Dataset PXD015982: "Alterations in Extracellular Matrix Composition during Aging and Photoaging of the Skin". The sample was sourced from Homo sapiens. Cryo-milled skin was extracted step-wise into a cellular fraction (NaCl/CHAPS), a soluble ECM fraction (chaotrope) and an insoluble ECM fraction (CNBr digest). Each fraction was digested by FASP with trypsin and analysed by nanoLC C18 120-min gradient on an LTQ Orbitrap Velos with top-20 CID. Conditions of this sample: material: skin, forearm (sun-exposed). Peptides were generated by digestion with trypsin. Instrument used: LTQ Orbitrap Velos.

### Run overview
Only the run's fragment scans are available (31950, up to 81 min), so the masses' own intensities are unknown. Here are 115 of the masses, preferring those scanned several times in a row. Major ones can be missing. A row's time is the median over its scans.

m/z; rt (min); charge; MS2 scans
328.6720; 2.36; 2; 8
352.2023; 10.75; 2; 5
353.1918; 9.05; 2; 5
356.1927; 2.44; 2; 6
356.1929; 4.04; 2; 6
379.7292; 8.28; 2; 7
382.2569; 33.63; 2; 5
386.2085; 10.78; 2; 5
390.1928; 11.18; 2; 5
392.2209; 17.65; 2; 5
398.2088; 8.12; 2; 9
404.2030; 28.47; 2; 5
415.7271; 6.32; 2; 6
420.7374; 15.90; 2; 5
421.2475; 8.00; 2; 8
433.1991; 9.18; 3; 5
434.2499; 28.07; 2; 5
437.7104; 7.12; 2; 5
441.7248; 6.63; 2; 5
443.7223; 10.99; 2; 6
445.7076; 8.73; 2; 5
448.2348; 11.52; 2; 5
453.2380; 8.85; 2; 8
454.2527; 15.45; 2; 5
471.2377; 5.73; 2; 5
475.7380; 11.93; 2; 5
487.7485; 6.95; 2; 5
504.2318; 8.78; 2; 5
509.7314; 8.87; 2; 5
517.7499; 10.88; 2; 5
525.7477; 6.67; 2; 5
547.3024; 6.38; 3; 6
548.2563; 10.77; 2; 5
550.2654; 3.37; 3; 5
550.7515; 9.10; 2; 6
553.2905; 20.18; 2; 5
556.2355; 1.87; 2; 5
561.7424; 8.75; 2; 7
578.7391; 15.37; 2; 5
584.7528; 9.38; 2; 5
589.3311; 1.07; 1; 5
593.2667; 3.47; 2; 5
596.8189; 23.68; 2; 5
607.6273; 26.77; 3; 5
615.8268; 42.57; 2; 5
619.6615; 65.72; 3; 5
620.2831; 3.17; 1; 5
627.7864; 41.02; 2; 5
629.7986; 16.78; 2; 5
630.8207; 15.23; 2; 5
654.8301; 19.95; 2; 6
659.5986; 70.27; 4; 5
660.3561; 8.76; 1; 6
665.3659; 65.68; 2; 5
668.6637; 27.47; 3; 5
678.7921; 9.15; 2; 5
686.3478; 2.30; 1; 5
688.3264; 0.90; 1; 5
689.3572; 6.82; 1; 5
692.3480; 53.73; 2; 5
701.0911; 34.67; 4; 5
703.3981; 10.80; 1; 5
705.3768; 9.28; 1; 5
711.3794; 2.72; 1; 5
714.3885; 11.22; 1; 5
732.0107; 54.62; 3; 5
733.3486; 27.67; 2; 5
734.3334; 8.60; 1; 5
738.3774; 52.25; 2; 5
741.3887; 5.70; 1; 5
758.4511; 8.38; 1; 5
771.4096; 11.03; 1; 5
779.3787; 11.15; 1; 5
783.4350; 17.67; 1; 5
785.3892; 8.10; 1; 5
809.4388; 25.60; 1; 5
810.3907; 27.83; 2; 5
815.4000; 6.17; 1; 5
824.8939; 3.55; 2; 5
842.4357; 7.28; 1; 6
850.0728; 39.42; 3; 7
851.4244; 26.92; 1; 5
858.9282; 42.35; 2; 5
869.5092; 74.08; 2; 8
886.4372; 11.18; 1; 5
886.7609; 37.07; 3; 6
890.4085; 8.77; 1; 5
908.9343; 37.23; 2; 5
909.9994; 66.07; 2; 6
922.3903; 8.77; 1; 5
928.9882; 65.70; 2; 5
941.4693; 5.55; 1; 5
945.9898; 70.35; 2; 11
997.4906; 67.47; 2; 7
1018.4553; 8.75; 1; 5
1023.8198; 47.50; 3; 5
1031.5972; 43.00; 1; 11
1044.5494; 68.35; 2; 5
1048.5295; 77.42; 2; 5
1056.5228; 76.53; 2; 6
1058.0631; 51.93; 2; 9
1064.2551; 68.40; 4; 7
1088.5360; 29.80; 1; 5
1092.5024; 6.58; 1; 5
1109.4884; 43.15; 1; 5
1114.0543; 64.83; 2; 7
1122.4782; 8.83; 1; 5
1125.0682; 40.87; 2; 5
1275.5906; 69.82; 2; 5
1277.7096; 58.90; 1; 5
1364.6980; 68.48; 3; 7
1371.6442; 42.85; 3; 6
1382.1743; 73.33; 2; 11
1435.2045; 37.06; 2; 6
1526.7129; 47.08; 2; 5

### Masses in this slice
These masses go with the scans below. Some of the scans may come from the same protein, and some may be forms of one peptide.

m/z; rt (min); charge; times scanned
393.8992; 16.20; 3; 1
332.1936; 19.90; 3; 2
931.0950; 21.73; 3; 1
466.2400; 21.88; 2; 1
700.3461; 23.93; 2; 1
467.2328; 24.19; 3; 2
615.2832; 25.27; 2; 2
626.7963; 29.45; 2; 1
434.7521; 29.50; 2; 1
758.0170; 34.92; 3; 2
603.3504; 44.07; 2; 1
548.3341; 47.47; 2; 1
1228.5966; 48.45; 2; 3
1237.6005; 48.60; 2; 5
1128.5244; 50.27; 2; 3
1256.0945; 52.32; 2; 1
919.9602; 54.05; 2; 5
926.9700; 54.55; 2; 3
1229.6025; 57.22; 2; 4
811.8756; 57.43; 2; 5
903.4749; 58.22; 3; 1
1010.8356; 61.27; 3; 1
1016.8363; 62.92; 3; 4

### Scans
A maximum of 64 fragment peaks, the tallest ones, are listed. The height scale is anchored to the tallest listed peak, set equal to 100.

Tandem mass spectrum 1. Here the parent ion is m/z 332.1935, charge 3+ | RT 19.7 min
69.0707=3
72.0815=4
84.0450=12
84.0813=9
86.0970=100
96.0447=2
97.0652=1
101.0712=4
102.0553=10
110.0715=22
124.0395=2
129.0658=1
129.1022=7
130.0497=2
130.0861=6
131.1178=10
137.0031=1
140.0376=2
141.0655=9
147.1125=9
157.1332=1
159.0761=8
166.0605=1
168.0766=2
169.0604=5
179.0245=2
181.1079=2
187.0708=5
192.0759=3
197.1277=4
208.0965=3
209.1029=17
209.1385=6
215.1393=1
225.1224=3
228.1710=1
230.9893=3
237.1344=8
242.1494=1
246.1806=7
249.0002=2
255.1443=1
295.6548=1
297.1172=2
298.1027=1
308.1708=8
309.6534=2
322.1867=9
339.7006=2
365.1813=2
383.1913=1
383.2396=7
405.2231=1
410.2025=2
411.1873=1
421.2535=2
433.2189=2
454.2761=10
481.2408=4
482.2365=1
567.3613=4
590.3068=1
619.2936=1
Interpreted peaks:
86.0970 → immonium L/I
110.0715 → immonium H
209.1029 → int. AH
84.0450 → immonium E-H2O
454.2761 → y4+
102.0553 → immonium E
322.1867 → int. IAH
84.0813 → immonium K-NH3
147.1125 → y1+
308.1708 → int. AHV
237.1344 → int. HV
159.0761 → int. GE-CO
383.2396 → y3+
246.1806 → y2+
129.1022 → y1-H2O+
130.0861 → y1-NH3+
209.1385 → int. HV-CO
187.0708 → int. GE
169.0604 → int. GE-H2O
567.3613 → y5+
101.0712 → immonium Q
72.0815 → immonium V
225.1224 → b2-NH3+
181.1079 → int. AH-CO
339.7006 → y6-H2O++
410.2025 → b4-H2O+
421.2535 → int. IAHV
242.1494 → b2+
228.1710 → y2-H2O+
411.1873 → b4-NH3+
Leading candidate: LQGEIAHVK [0.98]
From: Keratin, type II cytoskeletal 2 epidermal (KRT2, P35908) (or a close relative)

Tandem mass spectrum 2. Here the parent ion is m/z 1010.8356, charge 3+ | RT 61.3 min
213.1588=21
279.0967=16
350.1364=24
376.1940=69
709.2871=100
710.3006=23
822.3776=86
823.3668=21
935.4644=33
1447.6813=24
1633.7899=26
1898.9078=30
Interpreted peaks:
709.2871 → y6+
822.3776 → y7+
376.1940 → y3+
935.4644 → y8+
1898.9078 → y17+
1633.7899 → y15+
350.1364 → int. YDA
1447.6813 → y13+
213.1588 → b2+
279.0967 → int. YD
Leading candidate: VLYDAEISQIHQSVTD[Dehydrated]TNVILSMDNSR [0.20]; VLYDAEISQIHQSVT[Dehydrated]DTNVILSMDNSR [0.10]; VLYDAEISQIHQSVTDT[Dehydrated]NVILSMDNSR [0.10]
Localization is not certain.
From: Keratin, type II cytoskeletal 2 epidermal (KRT2, P35908) (or a close relative), if the peptide is right

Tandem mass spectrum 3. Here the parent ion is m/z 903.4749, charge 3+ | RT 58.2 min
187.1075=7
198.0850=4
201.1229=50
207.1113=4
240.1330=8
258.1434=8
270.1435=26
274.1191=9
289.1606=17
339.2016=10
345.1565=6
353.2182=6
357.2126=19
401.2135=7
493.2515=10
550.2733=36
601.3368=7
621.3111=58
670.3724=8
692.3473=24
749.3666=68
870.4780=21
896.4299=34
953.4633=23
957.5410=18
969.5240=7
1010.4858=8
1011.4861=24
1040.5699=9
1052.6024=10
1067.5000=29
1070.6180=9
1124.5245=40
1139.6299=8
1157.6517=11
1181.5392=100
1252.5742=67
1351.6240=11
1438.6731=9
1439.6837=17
Interpreted peaks:
1181.5392 → y15+
749.3666 → y9+
1252.5742 → y16+
621.3111 → y7+
201.1229 → b2+
1124.5245 → y14+
550.2733 → y6+
896.4299 → y10+
1067.5000 → y13+
692.3473 → y8+
953.4633 → y11+
357.2126 → b4+
957.5410 → b10+
289.1606 → y3+
1351.6240 → y17+
1157.6517 → b12+
1052.6024 → b11-H2O+
493.2515 → y5+
339.2016 → b4-H2O+
1070.6180 → b11+
1438.6731 → y18+
1010.4858 → y12+
240.1330 → int. SVA-H2O
258.1434 → int. SVA
670.3724 → b14-H2O++
1139.6299 → b12-H2O+
187.1075 → int. SV
401.2135 → int. GGTK[Carbamidomethyl]
Leading candidate: SLVGLGGTK[Carbamidomethyl]SISISVAGGGGGFGAAGGFGGR [0.45]; [Carbamidomethyl]-SLVGLGGTKSISISVAGGGGGFGAAGGFGGR [0.20]
Localization is not certain.
From: Keratin, type II cytoskeletal 2 epidermal (KRT2, P35908) (or a close relative), if the peptide is right

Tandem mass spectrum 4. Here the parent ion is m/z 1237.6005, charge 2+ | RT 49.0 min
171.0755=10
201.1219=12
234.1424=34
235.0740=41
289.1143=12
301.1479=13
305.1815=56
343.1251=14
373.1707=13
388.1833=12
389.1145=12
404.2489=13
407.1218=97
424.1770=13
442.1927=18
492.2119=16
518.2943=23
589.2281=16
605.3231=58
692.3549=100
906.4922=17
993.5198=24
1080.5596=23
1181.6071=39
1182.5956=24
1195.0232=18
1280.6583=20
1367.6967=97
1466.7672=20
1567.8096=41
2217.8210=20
Interpreted peaks:
692.3549 → y7+
407.1218 → b4+
1367.6967 → y14+
605.3231 → y6+
305.1815 → y3+
1567.8096 → y16+
235.0740 → b2+
1181.6071 → y12+
234.1424 → y2+
993.5198 → y10+
518.2943 → y5+
1080.5596 → y11+
1466.7672 → y15+
1280.6583 → y13+
906.4922 → y9+
589.2281 → b6-H2O+
343.1251 → b4-CH4SO+
301.1479 → int. SNV
373.1707 → int. SGDL
404.2489 → y4+
388.1833 → int. SSNV
389.1145 → b4-H2O+
289.1143 → int. SSN
201.1219 → int. LS
171.0755 → b2-CH4SO+
Leading candidate: M[Oxidation]SGDLSSNVTVSVTSSTISSNVASK [0.98]
From: Keratin, type II cytoskeletal 2 epidermal (KRT2, P35908) (or a close relative)

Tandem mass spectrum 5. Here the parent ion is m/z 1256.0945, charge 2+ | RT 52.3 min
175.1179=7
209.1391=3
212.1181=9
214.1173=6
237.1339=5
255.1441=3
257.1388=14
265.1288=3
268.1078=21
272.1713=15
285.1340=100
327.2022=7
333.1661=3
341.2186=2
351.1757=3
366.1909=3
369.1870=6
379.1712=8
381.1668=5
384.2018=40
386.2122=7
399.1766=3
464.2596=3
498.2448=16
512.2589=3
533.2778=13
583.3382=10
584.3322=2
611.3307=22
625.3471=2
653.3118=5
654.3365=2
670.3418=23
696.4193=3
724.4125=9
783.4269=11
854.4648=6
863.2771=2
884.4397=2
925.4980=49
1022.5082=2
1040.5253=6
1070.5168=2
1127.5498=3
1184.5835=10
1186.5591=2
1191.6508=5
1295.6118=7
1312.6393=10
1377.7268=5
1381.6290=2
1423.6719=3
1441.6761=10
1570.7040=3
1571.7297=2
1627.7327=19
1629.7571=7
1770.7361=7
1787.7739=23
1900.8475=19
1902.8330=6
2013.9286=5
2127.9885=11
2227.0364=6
Interpreted peaks:
285.1340 → b2+
925.4980 → y8+
384.2018 → b3+
670.3418 → y5+
1787.7739 → y16+
611.3307 → b5+
1900.8475 → y17+
1627.7327 → y15+
498.2448 → b4+
272.1713 → y2+
257.1388 → a2+
533.2778 → y4+
2127.9885 → y19+
783.4269 → y6+
583.3382 → a5+
1312.6393 → y12+
1441.6761 → y13+
1184.5835 → y11+
724.4125 → b6+
1295.6118 → y12-NH3+
327.2022 → int. VNL
175.1179 → y1+
1770.7361 → y16-NH3+
386.2122 → y3+
214.1173 → int. VN
1040.5253 → y9+
854.4648 → y7+
2227.0364 → y20+
369.1870 → y3-NH3+
2013.9286 → y18+
237.1339 → int. HV
653.3118 → y5-NH3+
399.1766 → int. HFN
464.2596 → int. HVNL
366.1909 → b3-H2O+
351.1757 → int. HVN
255.1441 → y2-NH3+
209.1391 → int. HV-CO
1570.7040 → y14+
1423.6719 → y13-H2O+
512.2589 → int. LHFN
696.4193 → a6+
1127.5498 → y10+
341.2186 → int. NLL
884.4397 → b7+
1070.5168 → b9+
1022.5082 → y9-H2O+
Leading candidate: FHVNLLC[Carbamidomethyl]GEEQGSDAALHFNPR [0.99]
From: Galectin-7 (LGALS7, P47929)

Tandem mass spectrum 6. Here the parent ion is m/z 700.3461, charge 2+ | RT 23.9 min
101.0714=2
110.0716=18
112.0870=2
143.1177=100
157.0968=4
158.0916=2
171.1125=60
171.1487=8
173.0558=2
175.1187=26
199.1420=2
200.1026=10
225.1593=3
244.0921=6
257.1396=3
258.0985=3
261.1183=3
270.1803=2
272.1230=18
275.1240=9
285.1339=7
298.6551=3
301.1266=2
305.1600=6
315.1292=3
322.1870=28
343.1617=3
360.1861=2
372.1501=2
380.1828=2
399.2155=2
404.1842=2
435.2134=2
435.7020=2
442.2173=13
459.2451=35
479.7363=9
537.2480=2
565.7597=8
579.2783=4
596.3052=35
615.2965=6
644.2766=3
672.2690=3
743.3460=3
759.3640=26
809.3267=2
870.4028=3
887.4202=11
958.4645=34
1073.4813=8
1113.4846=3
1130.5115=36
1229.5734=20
Interpreted peaks:
143.1177 → a2+
171.1125 → b2+
1130.5115 → y9+
596.3052 → y4+
459.2451 → y3+
958.4645 → y7+
322.1870 → y2+
759.3640 → y5+
175.1187 → y1+
1229.5734 → y10+
110.0716 → immonium H
272.1230 → int. VGD
442.2173 → y3-NH3+
887.4202 → y6+
200.1026 → int. AQ
479.7363 → y7++
275.1240 → int. HH
1073.4813 → y8+
171.1487 → int. VV-CO
565.7597 → y9++
285.1339 → int. HF
244.0921 → int. GDA
305.1600 → y2-NH3+
615.2965 → y10++
157.0968 → int. VG
579.2783 → y4-NH3+
1113.4846 → y9-NH3+
257.1396 → int. HF-CO
315.1292 → int. DAQ
343.1617 → int. VGDA
870.4028 → y6-NH3+
537.2480 → y8++
158.0916 → y1-NH3+
101.0714 → immonium Q
372.1501 → int. GDAQ
435.7020 → y6-NH3++
199.1420 → int. VV
301.1266 → int. YH
173.0558 → int. GD
270.1803 → b3+
112.0870 → immonium R-NH3
Leading candidate: AVVGDAQYHHFR [0.99]
From: Galectin-7 (LGALS7, P47929)

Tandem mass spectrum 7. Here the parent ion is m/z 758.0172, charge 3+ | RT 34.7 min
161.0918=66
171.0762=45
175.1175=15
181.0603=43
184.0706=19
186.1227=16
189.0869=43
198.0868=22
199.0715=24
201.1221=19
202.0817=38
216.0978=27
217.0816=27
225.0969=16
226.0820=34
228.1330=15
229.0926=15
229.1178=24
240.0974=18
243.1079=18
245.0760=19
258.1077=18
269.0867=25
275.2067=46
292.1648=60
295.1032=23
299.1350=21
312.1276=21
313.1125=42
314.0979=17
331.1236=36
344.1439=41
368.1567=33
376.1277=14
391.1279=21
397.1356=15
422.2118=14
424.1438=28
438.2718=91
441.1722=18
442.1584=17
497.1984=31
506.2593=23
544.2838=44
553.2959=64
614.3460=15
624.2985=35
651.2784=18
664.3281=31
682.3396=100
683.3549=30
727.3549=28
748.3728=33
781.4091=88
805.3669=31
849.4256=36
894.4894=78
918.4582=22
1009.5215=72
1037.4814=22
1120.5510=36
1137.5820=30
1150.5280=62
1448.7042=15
Interpreted peaks:
682.3396 → y5+
438.2718 → y3+
781.4091 → y6+
894.4894 → y7+
1009.5215 → y8+
161.0918 → a2+
553.2959 → y4+
275.2067 → y2+
171.0762 → b2-H2O+
189.0869 → b2+
313.1125 → int. NSE-H2O
344.1439 → int. VED
331.1236 → int. NSE
1120.5510 → y9-NH3+
664.3281 → y5-H2O+
1137.5820 → y9+
299.1350 → b3-H2O+
391.1279 → int. M[Oxidation]QD
1448.7042 → y12-CH4SO+
376.1277 → int. NNM[Oxidation]
Leading candidate: TSQNSELNNM[Oxidation]QDLVEDYKK [0.99]
From: Keratin, type II cytoskeletal 2 epidermal (KRT2, P35908) (or a close relative)

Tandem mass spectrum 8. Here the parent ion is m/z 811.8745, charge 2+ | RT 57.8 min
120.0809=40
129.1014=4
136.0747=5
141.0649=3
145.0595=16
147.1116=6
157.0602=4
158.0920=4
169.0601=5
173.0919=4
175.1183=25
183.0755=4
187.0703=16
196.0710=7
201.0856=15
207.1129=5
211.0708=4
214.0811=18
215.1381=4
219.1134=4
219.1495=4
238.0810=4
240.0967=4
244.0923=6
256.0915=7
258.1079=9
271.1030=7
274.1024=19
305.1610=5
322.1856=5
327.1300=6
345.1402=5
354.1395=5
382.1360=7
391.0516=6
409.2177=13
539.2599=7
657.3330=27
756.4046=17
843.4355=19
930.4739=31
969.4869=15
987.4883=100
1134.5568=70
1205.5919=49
Interpreted peaks:
987.4883 → y9+
1134.5568 → y10+
1205.5919 → y11+
120.0809 → immonium F
930.4739 → y8+
657.3330 → y5+
175.1183 → y1+
274.1024 → int. SGE
843.4355 → y7+
214.0811 → b3-H2O+
756.4046 → y6+
145.0595 → b2+
187.0703 → int. GE
969.4869 → y9-H2O+
201.0856 → int. EA
409.2177 → y3+
258.1079 → int. GEA
271.1030 → b4-H2O+
256.0915 → int. SGE-H2O
539.2599 → y4-NH3+
169.0601 → int. GE-H2O
322.1856 → y2+
305.1610 → y2-NH3+
345.1402 → int. SGEA
173.0919 → int. EA-CO
240.0967 → int. GEA-H2O
219.1134 → int. AF
158.0920 → y1-NH3+
183.0755 → int. EA-H2O
Leading candidate: GSSGEAFGSSVTFSFR [0.99]
From: Keratin, type II cytoskeletal 2 epidermal (KRT2, P35908) (or a close relative)

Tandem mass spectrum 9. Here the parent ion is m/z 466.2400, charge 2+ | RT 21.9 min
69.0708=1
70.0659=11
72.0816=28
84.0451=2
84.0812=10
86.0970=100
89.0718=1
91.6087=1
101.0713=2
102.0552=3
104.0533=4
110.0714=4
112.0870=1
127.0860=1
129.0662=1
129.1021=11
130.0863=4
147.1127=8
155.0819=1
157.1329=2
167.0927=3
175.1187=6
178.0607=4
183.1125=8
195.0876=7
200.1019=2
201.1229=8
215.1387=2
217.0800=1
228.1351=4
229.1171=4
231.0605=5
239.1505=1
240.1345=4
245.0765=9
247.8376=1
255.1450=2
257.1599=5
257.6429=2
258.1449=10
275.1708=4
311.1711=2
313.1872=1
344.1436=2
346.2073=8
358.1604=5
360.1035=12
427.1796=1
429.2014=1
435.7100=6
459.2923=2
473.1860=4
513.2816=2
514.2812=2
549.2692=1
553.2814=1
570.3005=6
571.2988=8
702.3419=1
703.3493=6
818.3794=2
Interpreted peaks:
86.0970 → immonium L/I
360.1035 → int. DDE
129.1021 → y1-H2O+
258.1449 → y2-NH3+
84.0812 → immonium K-NH3
245.0765 → int. DE
346.2073 → y3+
147.1127 → y1+
201.1229 → a2+
257.1599 → y2-H2O+
358.1604 → int. DEI
231.0605 → int. DD
229.1171 → b2+
275.1708 → y2+
473.1860 → b4+
130.0863 → y1-NH3+
102.0552 → immonium E
101.0713 → immonium Q
344.1436 → b3+
459.2923 → y4+
818.3794 → y7+
84.0451 → immonium E-H2O
200.1019 → int. AQ
313.1872 → int. IAQ
217.0800 → int. DE-CO
Leading candidate: LDDEIAQK [0.99]
From: Myosin-11 (MYH11, P35749)

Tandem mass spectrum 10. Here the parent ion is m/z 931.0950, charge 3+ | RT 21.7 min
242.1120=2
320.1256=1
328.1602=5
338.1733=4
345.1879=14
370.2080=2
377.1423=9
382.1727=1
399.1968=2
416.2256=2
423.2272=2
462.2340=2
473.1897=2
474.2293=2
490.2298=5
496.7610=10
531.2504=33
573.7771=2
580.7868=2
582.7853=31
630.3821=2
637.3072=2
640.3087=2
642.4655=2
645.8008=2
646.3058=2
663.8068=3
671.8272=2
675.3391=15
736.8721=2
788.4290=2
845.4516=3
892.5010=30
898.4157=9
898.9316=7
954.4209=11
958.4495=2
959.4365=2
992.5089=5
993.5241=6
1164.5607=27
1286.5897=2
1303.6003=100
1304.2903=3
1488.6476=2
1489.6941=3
Interpreted peaks: no assignments
Leading candidate: no peptide assigned

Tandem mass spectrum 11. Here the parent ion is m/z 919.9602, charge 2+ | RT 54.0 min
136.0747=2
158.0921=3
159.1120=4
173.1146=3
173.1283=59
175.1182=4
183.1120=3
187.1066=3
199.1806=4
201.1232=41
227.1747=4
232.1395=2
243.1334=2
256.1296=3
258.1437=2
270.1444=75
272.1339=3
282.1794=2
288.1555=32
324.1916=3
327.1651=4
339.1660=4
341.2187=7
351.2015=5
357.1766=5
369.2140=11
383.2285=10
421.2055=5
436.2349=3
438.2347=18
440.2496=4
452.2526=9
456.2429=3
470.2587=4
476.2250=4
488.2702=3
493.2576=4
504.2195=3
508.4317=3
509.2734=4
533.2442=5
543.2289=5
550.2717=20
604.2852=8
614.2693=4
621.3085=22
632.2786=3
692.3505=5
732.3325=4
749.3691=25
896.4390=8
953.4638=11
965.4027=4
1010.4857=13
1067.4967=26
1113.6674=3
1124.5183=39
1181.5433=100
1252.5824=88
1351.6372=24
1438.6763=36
Interpreted peaks:
1181.5433 → y15+
1252.5824 → y16+
270.1444 → b3-H2O+
173.1283 → a2+
201.1232 → b2+
1124.5183 → y14+
1438.6763 → y18+
288.1555 → b3+
1067.4967 → y13+
749.3691 → y9+
1351.6372 → y17+
621.3085 → y7+
550.2717 → y6+
1010.4857 → y12+
953.4638 → y11+
383.2285 → b4-H2O+
604.2852 → y7-NH3+
896.4390 → y10+
533.2442 → y6-NH3+
692.3505 → y8+
159.1120 → int. SV-CO
470.2587 → b5-H2O+
175.1182 → y1+
493.2576 → y5+
732.3325 → y9-NH3+
476.2250 → y5-NH3+
183.1120 → b2-H2O+
158.0921 → y1-NH3+
187.1066 → int. SV
436.2349 → y4+
272.1339 → y3-NH3+
488.2702 → b5+
232.1395 → y2+
258.1437 → int. SVA
Leading candidate: SISISVAGGGGGFGAAGGFGGR [0.99]
From: Keratin, type II cytoskeletal 2 epidermal (KRT2, P35908) (or a close relative)

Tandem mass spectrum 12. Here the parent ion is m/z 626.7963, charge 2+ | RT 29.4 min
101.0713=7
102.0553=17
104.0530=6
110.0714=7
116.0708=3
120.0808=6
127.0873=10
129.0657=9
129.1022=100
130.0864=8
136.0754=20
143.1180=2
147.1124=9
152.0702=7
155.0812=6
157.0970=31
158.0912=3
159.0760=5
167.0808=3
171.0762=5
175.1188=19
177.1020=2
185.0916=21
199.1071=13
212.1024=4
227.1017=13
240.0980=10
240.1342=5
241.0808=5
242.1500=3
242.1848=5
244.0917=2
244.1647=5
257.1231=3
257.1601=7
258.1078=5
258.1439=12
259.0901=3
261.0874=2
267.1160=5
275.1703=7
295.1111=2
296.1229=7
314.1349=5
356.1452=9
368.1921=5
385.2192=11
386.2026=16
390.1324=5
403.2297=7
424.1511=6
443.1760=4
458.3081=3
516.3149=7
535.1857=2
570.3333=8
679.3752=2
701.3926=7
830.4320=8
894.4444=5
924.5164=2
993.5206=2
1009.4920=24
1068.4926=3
Interpreted peaks:
129.1022 → y1-H2O+
157.0970 → a2+
185.0916 → b2+
136.0754 → immonium Y
102.0553 → immonium E
386.2026 → y3-NH3+
258.1439 → y2-NH3+
385.2192 → y3-H2O+
356.1452 → int. PEE
147.1124 → y1+
130.0864 → y1-NH3+
516.3149 → y4+
257.1601 → y2-H2O+
296.1229 → b3-H2O+
275.1703 → y2+
403.2297 → y3+
101.0713 → immonium Q
104.0530 → immonium M
424.1511 → int. EMY
314.1349 → b3+
390.1324 → int. EEM
443.1760 → b4+
167.0808 → b2-H2O+
1068.4926 → y8+
679.3752 → y5+
Leading candidate: SPEEMYIQQK [0.99]
From: Beta-catenin-interacting protein 1 (CTNNBIP1, Q9NSA3)

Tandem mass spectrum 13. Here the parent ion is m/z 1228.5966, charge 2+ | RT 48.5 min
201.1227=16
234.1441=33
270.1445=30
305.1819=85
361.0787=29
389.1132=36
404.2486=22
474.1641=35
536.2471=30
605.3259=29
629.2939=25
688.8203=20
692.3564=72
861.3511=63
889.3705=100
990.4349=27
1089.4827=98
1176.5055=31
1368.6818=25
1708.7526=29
Interpreted peaks:
889.3705 → b9+
1089.4827 → b11+
305.1819 → y3+
692.3564 → y7+
389.1132 → b4+
234.1441 → y2+
1176.5055 → b12+
605.3259 → y6+
990.4349 → b10+
404.2486 → y4+
201.1227 → int. LS
Leading candidate: M[Oxidation]SGD[Dehydrated]LSSNVTVSVTSSTISSNVASK [0.25]; M[Oxidation]S[Dehydrated]GDLSSNVTVSVTSSTISSNVASK [0.10]
Localization is not certain.
From: Keratin, type II cytoskeletal 2 epidermal (KRT2, P35908) (or a close relative), if the peptide is right

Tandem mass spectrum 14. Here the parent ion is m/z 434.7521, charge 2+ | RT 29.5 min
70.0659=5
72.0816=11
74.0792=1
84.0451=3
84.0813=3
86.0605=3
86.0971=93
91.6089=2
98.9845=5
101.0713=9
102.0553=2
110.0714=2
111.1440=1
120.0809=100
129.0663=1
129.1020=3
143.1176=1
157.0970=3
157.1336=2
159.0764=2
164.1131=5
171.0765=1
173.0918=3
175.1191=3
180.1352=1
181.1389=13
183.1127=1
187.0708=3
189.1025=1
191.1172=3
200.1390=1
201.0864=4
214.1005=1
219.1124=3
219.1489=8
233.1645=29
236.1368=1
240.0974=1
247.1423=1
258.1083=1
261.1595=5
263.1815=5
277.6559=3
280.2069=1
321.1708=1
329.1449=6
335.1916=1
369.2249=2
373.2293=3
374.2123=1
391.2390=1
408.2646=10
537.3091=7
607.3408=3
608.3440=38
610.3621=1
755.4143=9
Interpreted peaks: no assignments
Leading candidate: no peptide assigned

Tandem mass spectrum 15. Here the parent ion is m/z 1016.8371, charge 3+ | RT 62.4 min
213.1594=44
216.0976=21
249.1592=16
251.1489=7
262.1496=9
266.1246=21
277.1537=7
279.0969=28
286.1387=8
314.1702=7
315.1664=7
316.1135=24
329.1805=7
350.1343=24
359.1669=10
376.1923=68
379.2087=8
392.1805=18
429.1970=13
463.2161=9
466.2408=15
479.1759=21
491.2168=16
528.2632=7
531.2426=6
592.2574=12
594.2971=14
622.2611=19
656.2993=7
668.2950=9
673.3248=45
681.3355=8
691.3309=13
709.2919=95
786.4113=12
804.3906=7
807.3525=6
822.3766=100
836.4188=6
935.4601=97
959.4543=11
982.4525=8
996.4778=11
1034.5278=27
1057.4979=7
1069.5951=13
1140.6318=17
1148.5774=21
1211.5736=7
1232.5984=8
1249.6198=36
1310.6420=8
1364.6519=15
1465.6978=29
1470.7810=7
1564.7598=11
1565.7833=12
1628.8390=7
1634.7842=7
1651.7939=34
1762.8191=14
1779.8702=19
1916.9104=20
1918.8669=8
Interpreted peaks:
822.3766 → y7+
935.4601 → y8+
709.2919 → y6+
376.1923 → y3+
673.3248 → b6-H2O+
213.1594 → b2+
1249.6198 → y11+
1651.7939 → y15+
1465.6978 → y13+
279.0969 → int. YD
1034.5278 → y9+
350.1343 → int. YDA
316.1135 → int. DAE
266.1246 → int. HQ
479.1759 → int. YDAE
216.0976 → int. SQ
1148.5774 → y10+
1916.9104 → y17+
622.2611 → y5+
392.1805 → int. LYD
491.2168 → y4+
1364.6519 → y12+
466.2408 → int. SQIH
1762.8191 → y16-NH3+
691.3309 → b6+
429.1970 → int. DAEI
1565.7833 → b14-H2O+
1564.7598 → y14+
359.1669 → y3-NH3+
262.1496 → y2+
463.2161 → int. LYDA
379.2087 → int. QIH
1232.5984 → y11-NH3+
315.1664 → int. QSV
329.1805 → int. ISQ
314.1702 → int. AEI
251.1489 → int. IH
Leading candidate: VLYDAEISQIHQSVTDTNVILSMDNSR [0.99]
From: Keratin, type II cytoskeletal 2 epidermal (KRT2, P35908) (or a close relative)
Probably co-isolated: YLQGTGC[Carbamidomethyl]IAGLLLPGSQER/2 at m/z 1017.03, with b2+ 277.1537, y7+ 786.4113, y10+ 1069.5951, y11+ 1140.6318, y14+ 1470.7810, y16+ 1628.8390

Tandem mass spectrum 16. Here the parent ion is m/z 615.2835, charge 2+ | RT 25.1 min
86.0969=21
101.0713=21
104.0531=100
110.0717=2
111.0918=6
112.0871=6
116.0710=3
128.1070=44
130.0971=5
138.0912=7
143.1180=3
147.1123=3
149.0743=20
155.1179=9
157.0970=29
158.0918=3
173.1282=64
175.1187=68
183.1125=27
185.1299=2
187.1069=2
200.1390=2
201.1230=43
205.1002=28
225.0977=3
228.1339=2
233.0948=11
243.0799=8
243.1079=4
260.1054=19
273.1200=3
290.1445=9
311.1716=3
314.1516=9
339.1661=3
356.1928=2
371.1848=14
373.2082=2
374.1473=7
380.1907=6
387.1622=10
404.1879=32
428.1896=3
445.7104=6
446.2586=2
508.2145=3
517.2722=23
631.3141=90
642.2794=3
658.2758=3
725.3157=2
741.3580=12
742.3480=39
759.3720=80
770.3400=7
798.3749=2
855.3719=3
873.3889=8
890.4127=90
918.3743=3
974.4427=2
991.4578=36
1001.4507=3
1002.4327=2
Interpreted peaks: no assignments
Leading candidate: unknown

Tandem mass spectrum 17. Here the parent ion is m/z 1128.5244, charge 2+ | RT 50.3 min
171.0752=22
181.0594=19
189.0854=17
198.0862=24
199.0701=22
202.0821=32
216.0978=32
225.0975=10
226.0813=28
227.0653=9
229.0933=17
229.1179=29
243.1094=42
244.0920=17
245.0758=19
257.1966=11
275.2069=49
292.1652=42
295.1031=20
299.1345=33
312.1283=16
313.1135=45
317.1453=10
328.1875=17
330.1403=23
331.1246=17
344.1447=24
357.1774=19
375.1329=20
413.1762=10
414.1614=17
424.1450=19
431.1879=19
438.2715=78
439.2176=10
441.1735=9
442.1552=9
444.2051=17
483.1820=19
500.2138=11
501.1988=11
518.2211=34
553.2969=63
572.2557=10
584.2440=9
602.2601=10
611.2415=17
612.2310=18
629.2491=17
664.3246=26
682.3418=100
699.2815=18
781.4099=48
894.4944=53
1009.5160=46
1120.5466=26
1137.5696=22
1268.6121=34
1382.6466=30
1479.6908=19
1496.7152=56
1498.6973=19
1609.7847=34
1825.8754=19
Relative to scan 7, the neutral mass is about 16.00 Da lighter. Recurring here: scan 7's y2+, y3+, y4+, y5+, y6+, y7+, y8+ and y9+.
Interpreted peaks:
682.3418 → y5+
438.2715 → y3+
553.2969 → y4+
1496.7152 → y12+
894.4944 → y7+
275.2069 → y2+
781.4099 → y6+
1009.5160 → y8+
313.1135 → int. NSE-H2O
292.1652 → int. YK
243.1094 → int. QN
1268.6121 → y10+
518.2211 → b5+
1609.7847 → y13+
299.1345 → b3-H2O+
216.0978 → int. SQ
202.0821 → int. NS
1382.6466 → y11+
229.1179 → int. DL
664.3246 → y5-H2O+
1120.5466 → y9-NH3+
344.1447 → int. VED
198.0862 → int. SQ-H2O
330.1403 → int. SQN
171.0752 → b2-H2O+
1137.5696 → y9+
375.1329 → int. MQD
1825.8754 → y15+
245.0758 → int. ED
1479.6908 → y12-NH3+
431.1879 → b4+
357.1774 → int. ELN
189.0854 → b2+
244.0920 → int. QD
229.0933 → int. NN
328.1875 → int. DLV
629.2491 → b6-H2O+
414.1614 → b4-NH3+
331.1246 → int. NSE
444.2051 → int. NSEL
312.1283 → int. SQN-H2O
257.1966 → y2-H2O+
501.1988 → b5-NH3+
500.2138 → b5-H2O+
317.1453 → b3+
413.1762 → b4-H2O+
227.0653 → int. ED-H2O
Leading candidate: TSQNSELNNMQDLVEDYKK [0.99]
From: Keratin, type II cytoskeletal 2 epidermal (KRT2, P35908) (or a close relative)

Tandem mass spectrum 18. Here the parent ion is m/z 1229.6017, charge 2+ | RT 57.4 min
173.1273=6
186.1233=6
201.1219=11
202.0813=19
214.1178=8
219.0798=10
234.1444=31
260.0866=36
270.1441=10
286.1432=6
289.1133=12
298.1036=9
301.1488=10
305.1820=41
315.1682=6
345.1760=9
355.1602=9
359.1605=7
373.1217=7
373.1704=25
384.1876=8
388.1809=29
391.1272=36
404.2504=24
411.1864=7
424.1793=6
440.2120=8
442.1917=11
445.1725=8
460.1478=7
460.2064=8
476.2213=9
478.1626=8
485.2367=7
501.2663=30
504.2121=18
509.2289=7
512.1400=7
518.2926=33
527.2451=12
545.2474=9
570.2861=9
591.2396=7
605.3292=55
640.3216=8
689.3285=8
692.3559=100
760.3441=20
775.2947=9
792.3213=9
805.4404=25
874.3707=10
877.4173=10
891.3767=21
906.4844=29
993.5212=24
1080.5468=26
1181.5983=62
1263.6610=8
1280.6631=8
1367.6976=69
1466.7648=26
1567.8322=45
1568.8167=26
Compared with scan 4, the neutral mass is about 16.00 Da lighter. Shared peaks include that scan's y9+, y10+, y11+, y12+, y13+, y14+, y15+ and y16+. Shifted by that mass: scan 4's b2+ to 219.0798, b4+ to 391.1272.
Interpreted peaks:
692.3559 → y7+
1367.6976 → y14+
1181.5983 → y12+
605.3292 → y6+
1567.8322 → y16+
305.1820 → y3+
391.1272 → b4+
260.0866 → int. SGD
518.2926 → y5+
234.1444 → y2+
501.2663 → y5-NH3+
906.4844 → y9+
388.1809 → int. SSNV
1080.5468 → y11+
1466.7648 → y15+
373.1704 → int. SGDL
805.4404 → y8+
404.2504 → y4+
993.5212 → y10+
891.3767 → b9+
202.0813 → int. SN
504.2121 → b5+
289.1133 → int. SSN
201.1219 → int. LS
301.1488 → int. SNV
219.0798 → b2+
775.2947 → b8-NH3+
792.3213 → b8+
1280.6631 → y13+
214.1178 → int. NV
591.2396 → b6+
373.1217 → b4-H2O+
173.1273 → int. LS-CO
186.1233 → int. NV-CO
315.1682 → int. NVT
Leading candidate: MSGDLSSNVTVSVTSSTISSNVASK [0.99]
From: Keratin, type II cytoskeletal 2 epidermal (KRT2, P35908) (or a close relative)

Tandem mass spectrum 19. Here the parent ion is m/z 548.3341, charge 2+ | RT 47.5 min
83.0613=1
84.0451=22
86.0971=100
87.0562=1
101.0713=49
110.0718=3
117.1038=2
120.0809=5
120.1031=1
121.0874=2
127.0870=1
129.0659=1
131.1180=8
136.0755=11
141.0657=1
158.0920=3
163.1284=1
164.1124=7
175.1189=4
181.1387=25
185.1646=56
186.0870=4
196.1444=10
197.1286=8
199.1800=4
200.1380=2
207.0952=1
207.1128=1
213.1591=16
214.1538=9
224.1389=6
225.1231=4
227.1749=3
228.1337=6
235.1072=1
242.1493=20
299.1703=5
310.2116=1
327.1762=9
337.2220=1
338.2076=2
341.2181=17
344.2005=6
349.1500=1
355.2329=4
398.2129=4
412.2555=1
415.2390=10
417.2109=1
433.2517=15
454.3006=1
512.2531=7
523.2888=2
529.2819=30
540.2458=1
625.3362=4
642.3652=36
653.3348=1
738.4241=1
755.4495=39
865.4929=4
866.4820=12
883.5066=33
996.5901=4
Interpreted peaks:
86.0971 → immonium L/I
185.1646 → a2+
101.0713 → immonium Q
755.4495 → y6+
642.3652 → y5+
883.5066 → y7+
84.0451 → immonium Q-NH3
242.1493 → int. IQ
341.2181 → b3+
213.1591 → b2+
433.2517 → y7-H2O++
866.4820 → y7-NH3+
214.1538 → int. IQ-CO
355.2329 → int. IQL
996.5901 → y8+
625.3362 → y5-NH3+
175.1189 → y1+
865.4929 → y7-H2O+
158.0920 → y1-NH3+
738.4241 → y6-NH3+
454.3006 → b4+
Leading candidate: VIQLVRDPR [0.99]
From: Carbohydrate sulfotransferase 1 (CHST1, O43916) (or a close relative)

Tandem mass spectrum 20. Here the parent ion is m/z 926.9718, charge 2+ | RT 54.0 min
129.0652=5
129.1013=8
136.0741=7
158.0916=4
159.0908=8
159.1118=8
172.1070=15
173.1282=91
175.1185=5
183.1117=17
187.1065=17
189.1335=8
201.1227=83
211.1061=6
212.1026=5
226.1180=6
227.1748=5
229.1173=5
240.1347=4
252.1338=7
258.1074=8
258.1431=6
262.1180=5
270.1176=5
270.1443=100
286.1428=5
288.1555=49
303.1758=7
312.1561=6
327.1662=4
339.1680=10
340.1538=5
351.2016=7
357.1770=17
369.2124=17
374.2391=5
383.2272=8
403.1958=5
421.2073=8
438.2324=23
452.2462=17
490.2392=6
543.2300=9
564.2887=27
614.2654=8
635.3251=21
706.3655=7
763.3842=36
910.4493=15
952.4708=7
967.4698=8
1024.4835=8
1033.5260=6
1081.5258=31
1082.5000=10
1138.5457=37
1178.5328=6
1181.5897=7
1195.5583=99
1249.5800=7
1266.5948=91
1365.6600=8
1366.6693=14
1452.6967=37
Compared with scan 11, the neutral mass is about 14.02 Da heavier. Shared peaks include scan 11's b2+ and b3+. Shifted by that mass: that scan's y6+ to 564.2887, y7+ to 635.3251, y8+ to 706.3655, y9+ to 763.3842, y10+ to 910.4493.
Interpreted peaks:
270.1443 → b3-H2O+
1195.5583 → y15+
173.1282 → a2+
1266.5948 → y16+
201.1227 → b2+
288.1555 → b3+
1452.6967 → y18+
1138.5457 → y14+
763.3842 → y9+
1081.5258 → y13+
564.2887 → y6+
635.3251 → y7+
187.1065 → int. SV
183.1117 → b2-H2O+
172.1070 → y1-NH3+
910.4493 → y10+
383.2272 → b4-H2O+
1024.4835 → y12+
1365.6600 → y17+
189.1335 → y1+
967.4698 → y11+
159.1118 → int. SV-CO
303.1758 → y3+
706.3655 → y8+
1249.5800 → y16-NH3+
258.1431 → int. SVA
1178.5328 → y15-NH3+
490.2392 → y5-NH3+
129.0652 → int. AG
262.1180 → int. GGF
240.1347 → int. SVA-H2O
Leading candidate: SISISVAGGGGGFGAAGGFGGR[Methyl] [0.85]
From: Keratin, type II cytoskeletal 2 epidermal (KRT2, P35908) (or a close relative)

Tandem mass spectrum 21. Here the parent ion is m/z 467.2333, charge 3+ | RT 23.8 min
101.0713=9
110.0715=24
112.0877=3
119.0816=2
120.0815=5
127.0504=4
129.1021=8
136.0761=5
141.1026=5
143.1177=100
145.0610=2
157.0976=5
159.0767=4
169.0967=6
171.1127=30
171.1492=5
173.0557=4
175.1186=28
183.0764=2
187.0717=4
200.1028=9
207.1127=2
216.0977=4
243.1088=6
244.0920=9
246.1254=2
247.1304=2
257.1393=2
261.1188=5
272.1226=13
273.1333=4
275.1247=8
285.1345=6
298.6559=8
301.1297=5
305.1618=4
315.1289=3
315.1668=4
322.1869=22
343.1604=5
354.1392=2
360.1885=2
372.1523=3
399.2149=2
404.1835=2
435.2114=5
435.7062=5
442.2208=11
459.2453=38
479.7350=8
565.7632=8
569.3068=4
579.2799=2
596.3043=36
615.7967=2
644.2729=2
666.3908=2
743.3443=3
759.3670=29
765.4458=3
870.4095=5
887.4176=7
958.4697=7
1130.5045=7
Same neutral mass as scan 6, in a different charge state and at about the same time. Recurring here: scan 6's y3+, y4+, y5+, y6+, y7+, y7++, y9+ and y9++.
Interpreted peaks:
143.1177 → a2+
459.2453 → y3+
596.3043 → y4+
171.1127 → b2+
759.3670 → y5+
175.1186 → y1+
110.0715 → immonium H
322.1869 → y2+
272.1226 → int. VGD
200.1028 → int. AQ
244.0920 → int. GDA
101.0713 → immonium Q
298.6559 → y4++
479.7350 → y7++
565.7632 → y9++
129.1021 → int. VG-CO
275.1247 → int. HH
1130.5045 → y9+
887.4176 → y6+
958.4697 → y7+
285.1345 → int. HF
435.7062 → y6-NH3++
136.0761 → immonium Y
301.1297 → int. YH
343.1604 → int. VGDA
157.0976 → int. VG
120.0815 → immonium F
305.1618 → y2-NH3+
273.1333 → int. YH-CO
187.0717 → int. DA
159.0767 → int. DA-CO
173.0557 → int. GD
372.1523 → int. GDAQ
112.0877 → immonium R-NH3
315.1289 → int. DAQ
579.2799 → y4-NH3+
145.0610 → int. GD-CO
257.1393 → int. HF-CO
247.1304 → int. HH-CO
Leading candidate: AVVGDAQYHHFR [0.99]
From: Galectin-7 (LGALS7, P47929)

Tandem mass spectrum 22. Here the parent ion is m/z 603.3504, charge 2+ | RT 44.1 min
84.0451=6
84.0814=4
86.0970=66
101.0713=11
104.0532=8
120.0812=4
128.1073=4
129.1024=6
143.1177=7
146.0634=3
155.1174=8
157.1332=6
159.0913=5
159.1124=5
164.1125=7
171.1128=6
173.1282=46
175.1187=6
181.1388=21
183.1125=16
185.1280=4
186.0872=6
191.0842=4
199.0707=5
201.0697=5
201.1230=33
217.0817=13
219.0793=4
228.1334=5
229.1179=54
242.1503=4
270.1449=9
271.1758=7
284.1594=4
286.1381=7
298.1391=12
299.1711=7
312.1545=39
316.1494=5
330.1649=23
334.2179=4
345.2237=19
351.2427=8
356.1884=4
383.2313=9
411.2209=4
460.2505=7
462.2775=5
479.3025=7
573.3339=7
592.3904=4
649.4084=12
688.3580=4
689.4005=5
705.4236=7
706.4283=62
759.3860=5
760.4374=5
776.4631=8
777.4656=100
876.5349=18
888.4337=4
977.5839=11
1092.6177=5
Interpreted peaks:
777.4656 → y8+
86.0970 → immonium L/I
706.4283 → y7+
229.1179 → b2+
312.1545 → b3-H2O+
201.1230 → a2+
330.1649 → b3+
181.1388 → y1+
876.5349 → y9+
217.0817 → int. DT
649.4084 → y6+
298.1391 → int. DTV-H2O
101.0713 → immonium Q
977.5839 → y10+
351.2427 → y3+
479.3025 → y4+
299.1711 → int. GLQ
143.1177 → int. VA-CO
164.1125 → y1-NH3+
84.0451 → immonium Q-NH3
171.1128 → int. VA
186.0872 → int. QG
199.0707 → int. DT-H2O
316.1494 → int. DTV
1092.6177 → y11+
462.2775 → y4-NH3+
228.1334 → int. VAG
760.4374 → y8-NH3+
689.4005 → y7-NH3+
242.1503 → int. LQ
592.3904 → y5+
411.2209 → b4-H2O+
334.2179 → y3-NH3+
Leading candidate: LDTVAGGLQGLR[Label:13C(6)] [0.99]
From: EMILIN-1 (EMILIN1, Q9Y6C2)

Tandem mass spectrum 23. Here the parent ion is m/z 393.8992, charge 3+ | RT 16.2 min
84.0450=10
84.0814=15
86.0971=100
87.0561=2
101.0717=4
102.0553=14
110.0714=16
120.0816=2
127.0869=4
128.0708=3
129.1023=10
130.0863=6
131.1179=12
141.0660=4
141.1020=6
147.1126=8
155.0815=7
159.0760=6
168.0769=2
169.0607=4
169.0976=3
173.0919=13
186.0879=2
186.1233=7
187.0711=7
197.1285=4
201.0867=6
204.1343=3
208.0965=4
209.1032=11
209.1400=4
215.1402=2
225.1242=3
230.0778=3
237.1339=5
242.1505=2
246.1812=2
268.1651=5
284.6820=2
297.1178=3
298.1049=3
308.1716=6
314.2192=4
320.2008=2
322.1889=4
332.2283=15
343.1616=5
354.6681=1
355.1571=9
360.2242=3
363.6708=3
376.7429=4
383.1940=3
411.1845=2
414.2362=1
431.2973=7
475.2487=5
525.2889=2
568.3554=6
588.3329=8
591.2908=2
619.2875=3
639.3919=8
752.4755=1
Compared with scan 1, this peptide measures about 185.12 Da heavier. Shared peaks include scan 1's b2+ and y1+. Shifted by that mass: that scan's y2+ to 431.2973 (y3+ here), y3+ to 568.3554 (y4+ here), y4+ to 639.3919 (y5+ here), y5+ to 752.4755 (y6+ here).
Interpreted peaks:
86.0971 → immonium L/I
110.0714 → immonium H
84.0814 → immonium K-NH3
332.2283 → y2+
102.0553 → immonium E
209.1032 → int. AH
84.0450 → immonium E-H2O
129.1023 → y1-H2O+
639.3919 → y5+
147.1126 → y1+
187.0711 → int. GE
431.2973 → y3+
568.3554 → y4+
308.1716 → int. AHV
130.0863 → y1-NH3+
159.0760 → int. GE-CO
237.1339 → int. HV
314.2192 → y2-H2O+
322.1889 → int. IAH
376.7429 → y6++
209.1400 → int. HV-CO
101.0717 → immonium Q
169.0607 → int. GE-H2O
225.1242 → b2-NH3+
284.6820 → y4++
411.1845 → b4-NH3+
186.0879 → int. QG
242.1505 → b2+
320.2008 → y5++
525.2889 → y9-NH3++
752.4755 → y6+
Leading candidate: LQGEIAHVK[Carbamidomethyl]K [0.75]
From: Keratin, type II cytoskeletal 2 epidermal (KRT2, P35908) (or a close relative), if the peptide is right

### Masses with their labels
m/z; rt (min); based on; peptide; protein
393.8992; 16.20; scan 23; LQGEIAHVK[Carbamidomethyl]K (uncertain); KRT2 (or a close relative), if the peptide is right
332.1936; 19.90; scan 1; LQGEIAHVK; KRT2 (or a close relative)
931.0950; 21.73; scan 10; unknown; -
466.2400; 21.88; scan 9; LDDEIAQK; MYH11
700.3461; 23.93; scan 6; AVVGDAQYHHFR; LGALS7
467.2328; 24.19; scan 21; AVVGDAQYHHFR; LGALS7
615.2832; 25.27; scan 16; unknown; -
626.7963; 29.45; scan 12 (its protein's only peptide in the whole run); SPEEMYIQQK; CTNNBIP1 (rests on one peptide)
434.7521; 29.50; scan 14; unknown; -
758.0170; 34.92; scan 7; TSQNSELNNM[Oxidation]QDLVEDYKK; KRT2 (or a close relative)
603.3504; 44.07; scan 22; LDTVAGGLQGLR[Label:13C(6)]; EMILIN1
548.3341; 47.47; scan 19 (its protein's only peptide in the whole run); VIQLVRDPR; CHST1 (or a close relative) (rests on one peptide)
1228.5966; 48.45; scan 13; M[Oxidation]SGD[Dehydrated]LSSNVTVSVTSSTISSNVASK (only a guess); KRT2 (or a close relative), if the peptide is right
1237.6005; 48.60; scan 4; M[Oxidation]SGDLSSNVTVSVTSSTISSNVASK; KRT2 (or a close relative)
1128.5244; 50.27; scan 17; TSQNSELNNMQDLVEDYKK; KRT2 (or a close relative)
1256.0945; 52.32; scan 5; FHVNLLC[Carbamidomethyl]GEEQGSDAALHFNPR; LGALS7
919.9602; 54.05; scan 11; SISISVAGGGGGFGAAGGFGGR; KRT2 (or a close relative)
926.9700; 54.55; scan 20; SISISVAGGGGGFGAAGGFGGR[Methyl]; KRT2 (or a close relative)
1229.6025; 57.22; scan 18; MSGDLSSNVTVSVTSSTISSNVASK; KRT2 (or a close relative)
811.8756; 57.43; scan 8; GSSGEAFGSSVTFSFR; KRT2 (or a close relative)
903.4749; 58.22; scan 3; SLVGLGGTK[Carbamidomethyl]SISISVAGGGGGFGAAGGFGGR (only a guess); KRT2 (or a close relative), if the peptide is right
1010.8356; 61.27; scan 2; VLYDAEISQIHQSVTD[Dehydrated]TNVILSMDNSR (only a guess); KRT2 (or a close relative), if the peptide is right
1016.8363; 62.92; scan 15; VLYDAEISQIHQSVTDTNVILSMDNSR; KRT2 (or a close relative)

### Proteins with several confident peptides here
- Scans 1, 4, 7, 8, 11, 15, 17, 18 and 20: 6 peptides of Keratin, type II cytoskeletal 2 epidermal (KRT2, P35908). These scans cover residues 71-92, 248-266, 315-341, 406-414, 491-515 and 624-639 of its 639 residues. Scans 2, 3, 13 and 23 may belong here too.
- Scans 5, 6 and 21: 2 peptides of Galectin-7 (LGALS7, P47929). These scans cover residues 33-54 and 100-111 of its 136 residues.